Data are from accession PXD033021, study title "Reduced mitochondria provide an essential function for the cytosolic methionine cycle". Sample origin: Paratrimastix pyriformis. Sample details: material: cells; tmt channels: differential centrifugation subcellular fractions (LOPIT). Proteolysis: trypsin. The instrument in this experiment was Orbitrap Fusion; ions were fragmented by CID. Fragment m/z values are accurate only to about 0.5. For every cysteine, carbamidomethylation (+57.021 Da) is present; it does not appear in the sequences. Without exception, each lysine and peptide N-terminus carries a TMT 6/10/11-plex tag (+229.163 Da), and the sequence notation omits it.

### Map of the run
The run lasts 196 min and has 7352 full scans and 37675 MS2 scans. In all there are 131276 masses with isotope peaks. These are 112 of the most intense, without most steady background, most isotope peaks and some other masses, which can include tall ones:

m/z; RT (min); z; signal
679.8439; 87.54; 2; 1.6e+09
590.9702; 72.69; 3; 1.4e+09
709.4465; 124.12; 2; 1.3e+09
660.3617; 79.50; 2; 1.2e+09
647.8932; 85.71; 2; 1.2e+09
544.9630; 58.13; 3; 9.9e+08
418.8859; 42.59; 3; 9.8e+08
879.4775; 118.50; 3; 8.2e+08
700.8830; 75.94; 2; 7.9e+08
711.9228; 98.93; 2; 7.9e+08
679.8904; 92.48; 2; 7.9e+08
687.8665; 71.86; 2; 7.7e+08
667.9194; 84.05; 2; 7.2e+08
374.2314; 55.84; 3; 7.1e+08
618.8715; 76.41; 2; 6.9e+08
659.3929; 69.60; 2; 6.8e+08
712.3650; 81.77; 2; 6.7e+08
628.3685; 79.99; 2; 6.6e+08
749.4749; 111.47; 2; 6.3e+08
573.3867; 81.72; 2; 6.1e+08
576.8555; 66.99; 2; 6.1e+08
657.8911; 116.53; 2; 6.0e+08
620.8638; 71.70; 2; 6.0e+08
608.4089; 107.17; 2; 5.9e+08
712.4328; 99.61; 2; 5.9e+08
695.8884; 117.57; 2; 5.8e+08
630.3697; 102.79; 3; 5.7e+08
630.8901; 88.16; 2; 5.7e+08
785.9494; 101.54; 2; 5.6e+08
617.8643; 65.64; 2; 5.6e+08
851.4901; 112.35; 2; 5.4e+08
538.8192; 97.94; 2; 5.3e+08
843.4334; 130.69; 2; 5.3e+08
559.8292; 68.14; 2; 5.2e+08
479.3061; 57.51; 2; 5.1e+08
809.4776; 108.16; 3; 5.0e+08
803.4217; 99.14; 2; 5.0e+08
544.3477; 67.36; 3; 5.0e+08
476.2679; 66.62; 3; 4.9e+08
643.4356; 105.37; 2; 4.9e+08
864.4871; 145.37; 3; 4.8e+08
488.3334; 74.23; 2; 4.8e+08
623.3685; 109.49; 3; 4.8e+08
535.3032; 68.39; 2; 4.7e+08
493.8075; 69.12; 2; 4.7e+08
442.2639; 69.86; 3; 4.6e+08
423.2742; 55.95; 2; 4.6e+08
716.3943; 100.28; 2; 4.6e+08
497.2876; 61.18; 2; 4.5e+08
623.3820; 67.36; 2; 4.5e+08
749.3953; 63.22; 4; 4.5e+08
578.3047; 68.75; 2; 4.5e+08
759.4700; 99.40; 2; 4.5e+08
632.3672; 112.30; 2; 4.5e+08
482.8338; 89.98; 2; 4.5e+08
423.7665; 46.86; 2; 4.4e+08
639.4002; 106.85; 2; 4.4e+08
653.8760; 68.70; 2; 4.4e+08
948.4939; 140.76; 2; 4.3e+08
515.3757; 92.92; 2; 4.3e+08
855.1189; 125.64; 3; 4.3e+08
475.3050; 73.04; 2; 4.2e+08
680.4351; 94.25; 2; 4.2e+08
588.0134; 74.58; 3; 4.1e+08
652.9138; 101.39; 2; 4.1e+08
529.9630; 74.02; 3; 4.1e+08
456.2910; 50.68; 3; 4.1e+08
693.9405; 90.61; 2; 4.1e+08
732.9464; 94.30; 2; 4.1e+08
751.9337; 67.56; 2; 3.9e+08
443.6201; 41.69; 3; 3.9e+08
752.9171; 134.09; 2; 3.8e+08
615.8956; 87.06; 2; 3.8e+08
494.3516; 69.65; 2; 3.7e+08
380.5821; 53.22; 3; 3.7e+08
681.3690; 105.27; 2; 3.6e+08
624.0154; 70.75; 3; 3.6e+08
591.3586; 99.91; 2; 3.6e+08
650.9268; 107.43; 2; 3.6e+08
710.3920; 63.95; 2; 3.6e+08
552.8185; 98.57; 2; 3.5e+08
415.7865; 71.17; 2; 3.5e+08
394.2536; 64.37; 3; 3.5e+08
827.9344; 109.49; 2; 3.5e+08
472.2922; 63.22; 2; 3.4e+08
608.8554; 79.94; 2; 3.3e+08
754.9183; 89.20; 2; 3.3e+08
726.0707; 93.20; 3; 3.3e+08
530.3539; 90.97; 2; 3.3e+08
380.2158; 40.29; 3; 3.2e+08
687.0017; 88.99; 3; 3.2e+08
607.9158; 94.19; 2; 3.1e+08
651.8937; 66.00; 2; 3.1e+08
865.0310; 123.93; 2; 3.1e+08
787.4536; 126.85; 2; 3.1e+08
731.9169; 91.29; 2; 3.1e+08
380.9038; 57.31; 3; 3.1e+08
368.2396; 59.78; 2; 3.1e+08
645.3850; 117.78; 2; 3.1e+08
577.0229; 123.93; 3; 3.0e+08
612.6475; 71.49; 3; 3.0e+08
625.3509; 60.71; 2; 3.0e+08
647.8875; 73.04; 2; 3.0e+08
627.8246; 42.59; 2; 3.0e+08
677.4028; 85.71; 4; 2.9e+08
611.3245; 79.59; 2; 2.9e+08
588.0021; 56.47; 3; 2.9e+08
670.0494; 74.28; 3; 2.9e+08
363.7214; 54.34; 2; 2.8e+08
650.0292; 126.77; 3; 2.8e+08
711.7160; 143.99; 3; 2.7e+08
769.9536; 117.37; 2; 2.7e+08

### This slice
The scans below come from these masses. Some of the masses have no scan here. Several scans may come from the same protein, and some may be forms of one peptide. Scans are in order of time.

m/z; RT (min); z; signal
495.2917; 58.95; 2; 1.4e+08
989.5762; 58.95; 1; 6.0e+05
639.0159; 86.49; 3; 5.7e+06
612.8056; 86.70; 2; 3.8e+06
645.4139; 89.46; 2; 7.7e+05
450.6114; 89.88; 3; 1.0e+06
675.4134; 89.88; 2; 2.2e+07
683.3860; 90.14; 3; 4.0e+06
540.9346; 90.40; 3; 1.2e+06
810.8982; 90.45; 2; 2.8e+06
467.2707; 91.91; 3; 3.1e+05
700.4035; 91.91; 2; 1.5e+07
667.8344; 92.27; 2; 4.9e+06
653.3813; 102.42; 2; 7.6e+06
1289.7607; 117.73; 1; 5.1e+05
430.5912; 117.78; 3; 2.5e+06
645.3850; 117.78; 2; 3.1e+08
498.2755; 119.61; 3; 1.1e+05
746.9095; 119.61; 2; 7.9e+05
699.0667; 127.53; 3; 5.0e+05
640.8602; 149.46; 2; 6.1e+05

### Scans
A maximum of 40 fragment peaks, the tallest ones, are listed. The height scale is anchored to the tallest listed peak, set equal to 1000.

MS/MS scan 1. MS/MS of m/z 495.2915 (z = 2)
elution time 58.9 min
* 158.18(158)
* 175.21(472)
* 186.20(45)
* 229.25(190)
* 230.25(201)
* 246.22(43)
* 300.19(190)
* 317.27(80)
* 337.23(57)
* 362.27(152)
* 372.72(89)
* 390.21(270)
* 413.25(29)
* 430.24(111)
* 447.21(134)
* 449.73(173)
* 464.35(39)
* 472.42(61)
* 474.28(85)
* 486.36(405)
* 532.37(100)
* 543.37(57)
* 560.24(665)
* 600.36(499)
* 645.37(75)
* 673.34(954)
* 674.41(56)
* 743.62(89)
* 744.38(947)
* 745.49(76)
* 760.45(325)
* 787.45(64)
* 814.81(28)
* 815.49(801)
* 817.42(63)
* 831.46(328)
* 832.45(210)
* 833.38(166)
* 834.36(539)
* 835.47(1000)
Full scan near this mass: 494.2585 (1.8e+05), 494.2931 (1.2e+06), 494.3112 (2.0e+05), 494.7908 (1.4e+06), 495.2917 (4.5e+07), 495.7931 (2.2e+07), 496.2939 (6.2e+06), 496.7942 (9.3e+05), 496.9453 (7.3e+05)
Peak labels: y(1) = 175.21, y(2) = 246.22, y(3) = 317.27, y(4) = 430.24, y(5) = 543.37, y(6) = 600.36, b(1) = 390.21, b(2) = 447.21, b(3) = 560.24, b(4) = 673.34, b(5) = 744.38, b(6) = 815.49, y(3)-NH3 = 300.19, y(4)-NH3 = 413.25, a(1) = 362.27, a(3) = 532.37, a(4) = 645.37, a(6) = 787.45, precursor-H2O++ = 486.36, b(4) isotope = 674.41, b(5) isotope = 745.49
Top hit: CGLIAAR [very high, 99%]

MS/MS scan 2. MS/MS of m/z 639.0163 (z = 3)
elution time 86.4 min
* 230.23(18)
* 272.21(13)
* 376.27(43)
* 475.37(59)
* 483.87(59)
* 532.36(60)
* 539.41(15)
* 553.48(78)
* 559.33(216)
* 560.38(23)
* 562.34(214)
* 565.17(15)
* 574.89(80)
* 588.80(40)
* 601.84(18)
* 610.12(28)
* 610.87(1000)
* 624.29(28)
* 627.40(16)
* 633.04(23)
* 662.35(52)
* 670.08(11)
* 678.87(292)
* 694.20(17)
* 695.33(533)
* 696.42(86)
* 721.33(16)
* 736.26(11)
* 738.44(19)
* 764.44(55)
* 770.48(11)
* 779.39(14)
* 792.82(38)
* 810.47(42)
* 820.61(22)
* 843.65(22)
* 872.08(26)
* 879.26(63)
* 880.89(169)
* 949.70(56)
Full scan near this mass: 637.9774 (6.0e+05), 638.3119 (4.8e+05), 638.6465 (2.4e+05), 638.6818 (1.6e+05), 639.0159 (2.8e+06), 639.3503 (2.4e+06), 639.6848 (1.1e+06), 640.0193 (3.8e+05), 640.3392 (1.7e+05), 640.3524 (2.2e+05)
Peak labels: y(1) = 376.27, y(4) = 695.33, y(5) = 810.47, y(6)++ = 483.87, y(9)++ = 678.87, y(11)++ = 792.82, b(3) = 559.33, b(7)++ = 553.48, b(8)++ = 610.87, precursor-H2O+++ = 633.04, b(3) isotope = 560.38, y(4) isotope = 696.42
Top hit: TLDFNERN(deam)GYVK [high, 95%]

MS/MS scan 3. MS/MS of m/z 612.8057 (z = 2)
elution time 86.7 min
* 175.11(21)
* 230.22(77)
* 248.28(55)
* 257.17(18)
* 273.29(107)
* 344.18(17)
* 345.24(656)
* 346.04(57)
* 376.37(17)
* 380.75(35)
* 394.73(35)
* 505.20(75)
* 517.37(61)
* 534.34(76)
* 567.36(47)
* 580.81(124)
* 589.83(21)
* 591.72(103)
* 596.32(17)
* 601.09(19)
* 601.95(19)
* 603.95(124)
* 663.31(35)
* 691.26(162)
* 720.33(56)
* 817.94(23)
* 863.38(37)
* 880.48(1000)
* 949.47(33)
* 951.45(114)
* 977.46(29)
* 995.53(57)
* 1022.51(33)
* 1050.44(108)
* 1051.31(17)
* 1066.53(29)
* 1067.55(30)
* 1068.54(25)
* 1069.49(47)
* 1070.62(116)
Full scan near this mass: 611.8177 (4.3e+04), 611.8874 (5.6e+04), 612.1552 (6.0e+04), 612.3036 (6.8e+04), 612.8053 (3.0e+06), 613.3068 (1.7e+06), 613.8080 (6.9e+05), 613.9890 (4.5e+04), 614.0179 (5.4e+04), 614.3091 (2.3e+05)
Peak labels: y(1) = 175.11, y(4) = 534.34, y(5) = 720.33, y(6) = 880.48, b(1) = 345.24, b(2) = 505.20, b(3) = 691.26, b(5) = 951.45, b(6) = 1050.44, y(2)-NH3 = 257.17, y(4)-NH3 = 517.37, y(6)-NH3 = 863.38, a(3) = 663.31, a(6) = 1022.51, precursor-H2O++ = 603.95, b(6) isotope = 1051.31
Top hit: N(deam)CWPYVR [very high, 99%]

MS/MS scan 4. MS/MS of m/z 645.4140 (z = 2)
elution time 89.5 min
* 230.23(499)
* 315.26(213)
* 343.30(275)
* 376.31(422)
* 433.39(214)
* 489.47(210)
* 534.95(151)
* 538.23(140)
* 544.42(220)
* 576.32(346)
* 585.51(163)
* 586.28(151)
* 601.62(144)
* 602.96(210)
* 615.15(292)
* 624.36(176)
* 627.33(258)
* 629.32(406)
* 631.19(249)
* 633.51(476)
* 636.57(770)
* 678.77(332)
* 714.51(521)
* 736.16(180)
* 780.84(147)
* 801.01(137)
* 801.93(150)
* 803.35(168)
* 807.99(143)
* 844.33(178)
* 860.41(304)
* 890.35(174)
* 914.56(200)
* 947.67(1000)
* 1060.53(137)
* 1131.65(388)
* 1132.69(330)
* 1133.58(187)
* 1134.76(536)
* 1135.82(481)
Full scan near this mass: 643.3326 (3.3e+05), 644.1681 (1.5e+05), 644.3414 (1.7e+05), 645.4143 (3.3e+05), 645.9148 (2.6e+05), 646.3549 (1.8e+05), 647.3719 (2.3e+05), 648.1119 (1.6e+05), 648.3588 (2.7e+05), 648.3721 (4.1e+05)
Peak labels: y(1) = 376.31, y(2) = 489.47, y(3) = 576.32, y(4) = 633.51, y(7) = 860.41, y(8) = 947.67, b(1) = 343.30, b(4) = 544.42, b(6) = 714.51, b(8) = 914.56, a(1) = 315.26, precursor-H2O++ = 636.57
Top hit: ISGGLGSIK [very high, 99%]

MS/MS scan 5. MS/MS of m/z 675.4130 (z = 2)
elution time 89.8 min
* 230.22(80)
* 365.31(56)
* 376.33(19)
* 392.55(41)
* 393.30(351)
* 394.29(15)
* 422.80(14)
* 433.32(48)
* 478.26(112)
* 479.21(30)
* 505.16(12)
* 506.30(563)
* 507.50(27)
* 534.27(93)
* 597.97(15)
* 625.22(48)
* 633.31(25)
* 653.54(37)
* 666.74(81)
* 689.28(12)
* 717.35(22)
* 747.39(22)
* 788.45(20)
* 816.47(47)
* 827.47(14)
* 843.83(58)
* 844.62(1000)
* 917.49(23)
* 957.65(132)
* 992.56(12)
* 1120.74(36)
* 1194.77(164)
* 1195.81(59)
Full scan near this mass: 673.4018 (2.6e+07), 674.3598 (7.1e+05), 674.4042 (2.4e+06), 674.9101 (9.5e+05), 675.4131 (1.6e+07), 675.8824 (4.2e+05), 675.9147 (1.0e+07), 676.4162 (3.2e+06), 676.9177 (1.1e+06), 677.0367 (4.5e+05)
Peak labels: y(1) = 376.33, y(2) = 433.32, y(3) = 534.27, y(4) = 633.31, y(5) = 747.39, y(6) = 844.62, y(7) = 957.65, b(1) = 393.30, b(2) = 506.30, b(4) = 717.35, b(5) = 816.47, b(6) = 917.49, y(6)-NH3 = 827.47, a(2) = 478.26, b(1) isotope = 394.29
Top hit: YIPNVTGK [very high, 99%]

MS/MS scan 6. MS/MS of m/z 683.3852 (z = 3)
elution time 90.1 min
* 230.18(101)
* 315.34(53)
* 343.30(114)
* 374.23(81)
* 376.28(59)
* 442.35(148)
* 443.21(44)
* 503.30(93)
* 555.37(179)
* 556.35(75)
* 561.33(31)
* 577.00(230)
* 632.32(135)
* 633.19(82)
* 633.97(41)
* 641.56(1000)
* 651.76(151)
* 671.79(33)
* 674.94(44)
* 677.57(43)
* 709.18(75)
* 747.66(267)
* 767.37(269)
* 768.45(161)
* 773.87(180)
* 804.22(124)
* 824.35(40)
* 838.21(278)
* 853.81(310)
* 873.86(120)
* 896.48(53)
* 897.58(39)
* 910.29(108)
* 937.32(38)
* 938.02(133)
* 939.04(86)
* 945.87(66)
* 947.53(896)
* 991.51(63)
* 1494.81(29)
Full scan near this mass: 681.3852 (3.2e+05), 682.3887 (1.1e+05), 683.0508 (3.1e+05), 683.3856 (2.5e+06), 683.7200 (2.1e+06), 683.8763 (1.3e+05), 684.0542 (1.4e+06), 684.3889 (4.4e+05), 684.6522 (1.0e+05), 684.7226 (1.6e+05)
Peak labels: y(3) = 374.23, y(4) = 503.30, y(5) = 632.32, y(7)++ = 577.00, y(8)++ = 641.56, y(10)++ = 747.66, y(11)++ = 804.22, y(12)++ = 853.81, b(1) = 343.30, b(2) = 442.35, b(3) = 555.37, b(5) = 767.37, b(6) = 896.48, b(8)++ = 709.18, b(9)++ = 773.87, b(10)++ = 838.21, b(11)++ = 873.86, a(1) = 315.34, precursor-H2O+++ = 677.57, b(2) isotope = 443.21, b(3) isotope = 556.35, b(5) isotope = 768.45
Top hit: IVIPDEYKEEAQR [very high, 99%]

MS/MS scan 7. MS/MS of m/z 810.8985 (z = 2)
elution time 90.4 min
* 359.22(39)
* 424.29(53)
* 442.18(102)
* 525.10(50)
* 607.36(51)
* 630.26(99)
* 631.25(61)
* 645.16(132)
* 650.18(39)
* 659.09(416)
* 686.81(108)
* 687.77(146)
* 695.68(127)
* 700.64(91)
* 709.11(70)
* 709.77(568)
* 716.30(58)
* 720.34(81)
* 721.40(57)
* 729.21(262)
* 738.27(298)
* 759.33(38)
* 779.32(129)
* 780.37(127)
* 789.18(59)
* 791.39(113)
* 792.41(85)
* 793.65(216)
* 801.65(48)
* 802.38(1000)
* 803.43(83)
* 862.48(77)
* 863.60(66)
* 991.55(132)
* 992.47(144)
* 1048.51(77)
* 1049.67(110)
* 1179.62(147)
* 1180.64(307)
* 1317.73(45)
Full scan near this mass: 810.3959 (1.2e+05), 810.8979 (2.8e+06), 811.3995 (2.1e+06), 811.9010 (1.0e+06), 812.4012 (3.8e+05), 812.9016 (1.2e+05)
Peak labels: y(6) = 630.26, y(7) = 759.33, b(1) = 359.22, b(3) = 607.36, b(4) = 720.34, b(5) = 791.39, b(6) = 862.48, b(7) = 991.55, b(8) = 1048.51, b(9) = 1179.62, b(10)++ = 659.09, b(11)++ = 709.77, y(4)-H2O = 424.29, y(4) or b(2)-H2O = 442.18
Top hit: ETFLAAEGMHTGQ [very high, 99%]

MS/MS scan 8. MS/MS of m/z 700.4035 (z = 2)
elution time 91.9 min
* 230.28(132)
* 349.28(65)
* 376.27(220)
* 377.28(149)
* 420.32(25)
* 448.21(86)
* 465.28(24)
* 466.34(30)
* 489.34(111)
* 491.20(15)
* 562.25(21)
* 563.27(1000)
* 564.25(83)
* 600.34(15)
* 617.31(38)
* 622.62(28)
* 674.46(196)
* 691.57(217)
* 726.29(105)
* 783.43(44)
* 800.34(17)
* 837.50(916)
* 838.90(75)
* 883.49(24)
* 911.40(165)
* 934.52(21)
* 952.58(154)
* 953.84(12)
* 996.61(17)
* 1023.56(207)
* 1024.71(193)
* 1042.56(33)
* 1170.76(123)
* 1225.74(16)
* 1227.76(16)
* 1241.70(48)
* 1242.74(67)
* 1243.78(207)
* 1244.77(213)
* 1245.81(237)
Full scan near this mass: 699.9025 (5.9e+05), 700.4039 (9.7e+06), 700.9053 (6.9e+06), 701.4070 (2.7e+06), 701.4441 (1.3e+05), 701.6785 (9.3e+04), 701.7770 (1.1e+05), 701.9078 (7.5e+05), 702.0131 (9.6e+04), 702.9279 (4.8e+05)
Peak labels: y(1) = 376.27, y(2) = 489.34, y(3) = 617.31, y(4) = 674.46, y(5) = 837.50, y(6) = 952.58, y(7) = 1023.56, b(1) = 377.28, b(2) = 448.21, b(3) = 563.27, b(4) = 726.29, b(5) = 783.43, b(6) = 911.40, y(3)-NH3 = 600.34, y(6)-H2O = 934.52, a(1) = 349.28, a(2) = 420.32, a(6) = 883.49, precursor-H2O++ = 691.57, b(3) isotope = 564.25
Top hit: FADYGQIK [very high, 99%]

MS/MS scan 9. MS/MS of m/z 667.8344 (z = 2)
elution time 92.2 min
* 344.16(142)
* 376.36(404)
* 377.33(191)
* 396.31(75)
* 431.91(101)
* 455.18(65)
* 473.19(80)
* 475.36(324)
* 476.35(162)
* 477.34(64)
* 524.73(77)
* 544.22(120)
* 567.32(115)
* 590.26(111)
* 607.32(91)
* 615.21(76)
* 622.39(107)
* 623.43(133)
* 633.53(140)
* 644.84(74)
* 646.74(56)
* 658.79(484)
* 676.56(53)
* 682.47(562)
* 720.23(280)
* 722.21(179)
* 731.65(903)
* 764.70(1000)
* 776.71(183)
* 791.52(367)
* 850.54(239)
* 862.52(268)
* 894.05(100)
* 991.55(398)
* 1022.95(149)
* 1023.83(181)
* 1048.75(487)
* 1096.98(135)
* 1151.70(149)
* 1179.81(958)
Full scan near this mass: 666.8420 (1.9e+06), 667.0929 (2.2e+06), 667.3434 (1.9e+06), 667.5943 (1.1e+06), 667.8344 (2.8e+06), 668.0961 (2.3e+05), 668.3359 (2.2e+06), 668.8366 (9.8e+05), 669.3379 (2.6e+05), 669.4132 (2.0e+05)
Against scan 7, this peptide measures about 286.13 Da lighter. The peaks in common include that scan's b(3), b(5), b(6), b(7), b(8) and b(9). Shifted by that mass: that scan's y(6) to 344.16 (y(3) here), y(7) to 473.19 (y(4) here).
Peak labels: y(3) = 344.16, y(4) = 473.19, y(5) = 544.22, y(6) = 615.21, b(3) = 607.32, b(5) = 791.52, b(6) = 862.52, b(7) = 991.55, b(8) = 1048.75, b(9) = 1179.81, y(4)-H2O = 455.18, precursor-H2O++ = 658.79
Top hit: ETFLAAEGMH [very high, 99%]

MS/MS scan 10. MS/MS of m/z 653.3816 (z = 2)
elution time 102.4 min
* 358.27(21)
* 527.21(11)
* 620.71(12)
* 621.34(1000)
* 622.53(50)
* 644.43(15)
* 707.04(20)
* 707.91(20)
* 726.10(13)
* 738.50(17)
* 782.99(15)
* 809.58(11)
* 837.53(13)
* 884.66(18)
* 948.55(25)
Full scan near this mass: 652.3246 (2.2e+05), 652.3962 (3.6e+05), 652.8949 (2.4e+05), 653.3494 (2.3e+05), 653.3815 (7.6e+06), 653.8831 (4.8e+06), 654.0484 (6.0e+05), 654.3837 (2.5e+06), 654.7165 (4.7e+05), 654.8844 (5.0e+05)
Peak labels: y(8) = 948.55, b(2) = 358.27, b(7) = 837.53, b(5)-H2O = 621.34, b(5)-H2O isotope = 622.53
Top hit: GAPLAVVM(ox)FR [high, 90%]

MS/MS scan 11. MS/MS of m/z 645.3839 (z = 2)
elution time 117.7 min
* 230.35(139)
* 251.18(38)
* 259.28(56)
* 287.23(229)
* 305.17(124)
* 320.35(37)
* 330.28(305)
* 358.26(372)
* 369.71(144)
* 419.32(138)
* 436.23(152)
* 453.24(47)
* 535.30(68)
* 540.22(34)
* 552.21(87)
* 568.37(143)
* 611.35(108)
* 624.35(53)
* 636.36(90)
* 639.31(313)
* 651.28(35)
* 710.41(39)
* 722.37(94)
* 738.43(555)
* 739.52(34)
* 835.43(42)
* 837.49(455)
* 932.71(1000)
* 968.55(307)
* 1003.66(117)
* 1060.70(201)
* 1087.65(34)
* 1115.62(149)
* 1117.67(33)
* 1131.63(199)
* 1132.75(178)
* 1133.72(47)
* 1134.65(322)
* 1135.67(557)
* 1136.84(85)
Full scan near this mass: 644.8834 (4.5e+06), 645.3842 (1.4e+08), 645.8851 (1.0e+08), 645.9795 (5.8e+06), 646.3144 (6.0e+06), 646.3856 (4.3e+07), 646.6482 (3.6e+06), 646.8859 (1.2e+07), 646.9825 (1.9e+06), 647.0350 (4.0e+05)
Compared with scan 10, this peptide measures about 16.00 Da lighter. Recurring here: scan 10's b(2) and b(7). Moved by the same mass: that scan's y(8) to 932.71.
Peak labels: y(3) = 453.24, y(4) = 552.21, y(5) = 651.28, y(6) = 722.37, y(7) = 835.43, y(8) = 932.71, y(9) = 1003.66, b(1) = 287.23, b(2) = 358.26, b(4) = 568.37, b(5) = 639.31, b(6) = 738.43, b(7) = 837.49, b(8) = 968.55, b(9) = 1115.62, y(2)-NH3 = 305.17, y(3)-NH3 = 436.23, y(4)-NH3 = 535.30, a(1) = 259.28, a(2) = 330.28, a(4) = 540.22, a(5) = 611.35, a(6) = 710.41, a(9) = 1087.65, precursor-H2O++ = 636.36, b(6) isotope = 739.52
Top hit: GAPLAVVMFR [very high, 99%]

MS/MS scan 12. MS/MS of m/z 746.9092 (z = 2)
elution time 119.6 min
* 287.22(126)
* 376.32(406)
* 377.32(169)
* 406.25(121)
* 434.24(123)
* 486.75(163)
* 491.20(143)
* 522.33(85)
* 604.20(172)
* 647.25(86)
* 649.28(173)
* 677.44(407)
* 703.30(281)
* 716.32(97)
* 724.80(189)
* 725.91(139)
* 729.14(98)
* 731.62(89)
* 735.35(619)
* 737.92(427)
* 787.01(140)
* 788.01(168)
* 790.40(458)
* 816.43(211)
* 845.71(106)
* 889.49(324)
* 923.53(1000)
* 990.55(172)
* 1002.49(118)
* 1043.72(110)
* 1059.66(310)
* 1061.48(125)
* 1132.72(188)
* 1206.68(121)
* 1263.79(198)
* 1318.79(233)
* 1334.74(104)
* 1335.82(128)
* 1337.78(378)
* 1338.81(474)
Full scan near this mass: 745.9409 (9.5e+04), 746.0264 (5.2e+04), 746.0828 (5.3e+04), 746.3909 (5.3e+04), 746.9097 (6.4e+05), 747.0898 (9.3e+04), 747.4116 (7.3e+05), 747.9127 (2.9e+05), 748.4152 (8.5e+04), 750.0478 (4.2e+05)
Peak labels: y(6) = 604.20, y(7) = 703.30, y(8) = 816.43, y(9) = 1002.49, y(10) = 1059.66, y(11) = 1206.68, b(1) = 287.22, b(2) = 434.24, b(3) = 491.20, b(4) = 677.44, b(5) = 790.40, b(6) = 889.49, b(7) = 990.55, b(8) = 1061.48, b(9) = 1132.72, b(11) = 1318.79, a(2) = 406.25, a(4) = 649.28, precursor-H2O++ = 737.92
Top hit: GFGWIVTAAGER [very high, 99%]

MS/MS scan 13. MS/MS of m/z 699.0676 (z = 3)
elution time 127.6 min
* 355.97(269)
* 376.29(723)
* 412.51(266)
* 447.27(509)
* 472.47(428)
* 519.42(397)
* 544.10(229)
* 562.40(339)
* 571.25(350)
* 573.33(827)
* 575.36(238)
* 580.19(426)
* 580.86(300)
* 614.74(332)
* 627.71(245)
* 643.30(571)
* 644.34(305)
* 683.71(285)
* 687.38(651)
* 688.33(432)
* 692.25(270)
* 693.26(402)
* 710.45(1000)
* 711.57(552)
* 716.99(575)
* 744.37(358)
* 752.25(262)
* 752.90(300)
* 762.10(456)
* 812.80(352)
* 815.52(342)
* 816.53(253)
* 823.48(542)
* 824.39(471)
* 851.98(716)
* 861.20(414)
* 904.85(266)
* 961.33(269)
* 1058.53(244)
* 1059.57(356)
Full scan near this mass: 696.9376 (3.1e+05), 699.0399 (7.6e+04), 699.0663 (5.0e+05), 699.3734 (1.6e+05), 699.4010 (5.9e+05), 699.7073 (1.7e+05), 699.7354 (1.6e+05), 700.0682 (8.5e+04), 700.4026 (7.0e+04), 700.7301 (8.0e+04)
Peak labels: y(5) = 573.33, y(6) = 710.45, y(6)++ = 355.97, y(7) = 823.48, y(7)++ = 412.51, y(9)++ = 519.42, b(3) = 643.30, b(4) = 744.37, b(5) = 815.52, b(7) = 1058.53, b(11)++ = 762.10, b(12)++ = 812.80, b(14)++ = 904.85, b(15)++ = 961.33, b(8)-H2O++ = 571.25, b(9)-H2O++ = 627.71, b(8)++ or y(15)+++ = 580.19, b(3) isotope = 644.34, y(6) isotope = 711.57
Top hit: QWVTAQDTLLHTLAIR [very high, 99%]

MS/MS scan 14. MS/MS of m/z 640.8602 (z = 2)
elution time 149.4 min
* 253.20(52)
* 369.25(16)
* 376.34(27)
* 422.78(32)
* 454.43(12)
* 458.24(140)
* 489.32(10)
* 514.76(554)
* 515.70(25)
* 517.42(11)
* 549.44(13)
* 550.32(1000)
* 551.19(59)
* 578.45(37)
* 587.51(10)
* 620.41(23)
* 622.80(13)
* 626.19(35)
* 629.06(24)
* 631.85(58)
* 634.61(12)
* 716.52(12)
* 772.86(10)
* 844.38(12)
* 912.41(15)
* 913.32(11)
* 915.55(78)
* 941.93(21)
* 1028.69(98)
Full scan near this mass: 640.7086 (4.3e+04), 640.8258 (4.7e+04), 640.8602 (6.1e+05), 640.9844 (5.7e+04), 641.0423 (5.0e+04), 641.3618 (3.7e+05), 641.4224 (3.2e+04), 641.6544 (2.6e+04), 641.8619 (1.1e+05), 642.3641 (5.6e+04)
Peak labels: y(2) = 253.20, b(6) = 915.55, b(7) = 1028.69, precursor-H2O++ = 631.85
Top hit: LMLQEALAY [high, 90%]

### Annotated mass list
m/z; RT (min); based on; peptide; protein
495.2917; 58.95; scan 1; CGLIAAR; 60S ribosomal protein L8-3 (A0ABQ8UP62)
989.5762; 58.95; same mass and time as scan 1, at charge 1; CGLIAAR; 60S ribosomal protein L8-3 (A0ABQ8UP62)
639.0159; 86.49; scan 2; TLDFNERN(deam)GYVK; 60S ribosomal protein L8-3 (A0ABQ8UP62)
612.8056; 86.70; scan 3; N(deam)CWPYVR; 60S ribosomal protein L8-3 (A0ABQ8UP62)
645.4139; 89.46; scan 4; ISGGLGSIK; 60S ribosomal protein L8-3 (A0ABQ8UP62)
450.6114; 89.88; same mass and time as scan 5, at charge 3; YIPNVTGK; Highly reducing polyketide synthase sdnO (A0ABQ8UFG9)
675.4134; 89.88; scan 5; YIPNVTGK; Highly reducing polyketide synthase sdnO (A0ABQ8UFG9)
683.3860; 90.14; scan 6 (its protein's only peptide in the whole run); IVIPDEYKEEAQR; Pre-mRNA processing factor 4 (PRP4)-like domain-containing protein (A0ABQ8UBS9) (rests on one peptide)
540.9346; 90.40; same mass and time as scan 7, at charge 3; ETFLAAEGMHTGQ; 60S ribosomal protein L8-3 (A0ABQ8UP62)
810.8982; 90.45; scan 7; ETFLAAEGMHTGQ; 60S ribosomal protein L8-3 (A0ABQ8UP62)
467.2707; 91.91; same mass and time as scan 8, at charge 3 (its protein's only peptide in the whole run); FADYGQIK; RNA-binding protein Y14 (A0ABQ8UN98) (rests on one peptide)
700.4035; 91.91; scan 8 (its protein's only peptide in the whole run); FADYGQIK; RNA-binding protein Y14 (A0ABQ8UN98) (rests on one peptide)
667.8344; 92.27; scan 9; ETFLAAEGMH; 60S ribosomal protein L8-3 (A0ABQ8UP62)
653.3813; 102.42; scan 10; GAPLAVVM(ox)FR; 60S ribosomal protein L8-3 (A0ABQ8UP62)
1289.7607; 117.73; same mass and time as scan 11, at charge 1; GAPLAVVMFR; 60S ribosomal protein L8-3 (A0ABQ8UP62)
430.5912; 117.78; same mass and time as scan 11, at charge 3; GAPLAVVMFR; 60S ribosomal protein L8-3 (A0ABQ8UP62)
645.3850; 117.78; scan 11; GAPLAVVMFR; 60S ribosomal protein L8-3 (A0ABQ8UP62)
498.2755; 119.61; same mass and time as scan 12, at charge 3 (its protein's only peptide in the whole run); GFGWIVTAAGER; CSD domain-containing protein (A0ABQ8UVT6) (rests on one peptide)
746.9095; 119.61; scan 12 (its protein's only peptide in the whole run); GFGWIVTAAGER; CSD domain-containing protein (A0ABQ8UVT6) (rests on one peptide)
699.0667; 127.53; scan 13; QWVTAQDTLLHTLAIR; Highly reducing polyketide synthase sdnO (A0ABQ8UFG9)
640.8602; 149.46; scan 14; LMLQEALAY; Highly reducing polyketide synthase sdnO (A0ABQ8UFG9)

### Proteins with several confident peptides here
- Scans 1, 2, 3, 4, 7, 9, 10 and 11: 7 peptides of 60S ribosomal protein L8-3 (PAPYR_2809, A0ABQ8UP62). These scans cover residues 524-535, 548-557, 567-579, 687-693, 728-734 and 739-747 of its 748 residues.
- Scans 5, 13 and 14: 3 peptides of Highly reducing polyketide synthase sdnO (PAPYR_8743, A0ABQ8UFG9). These scans cover residues 3362-3369, 3416-3424 and 3431-3446 of its 3497 residues.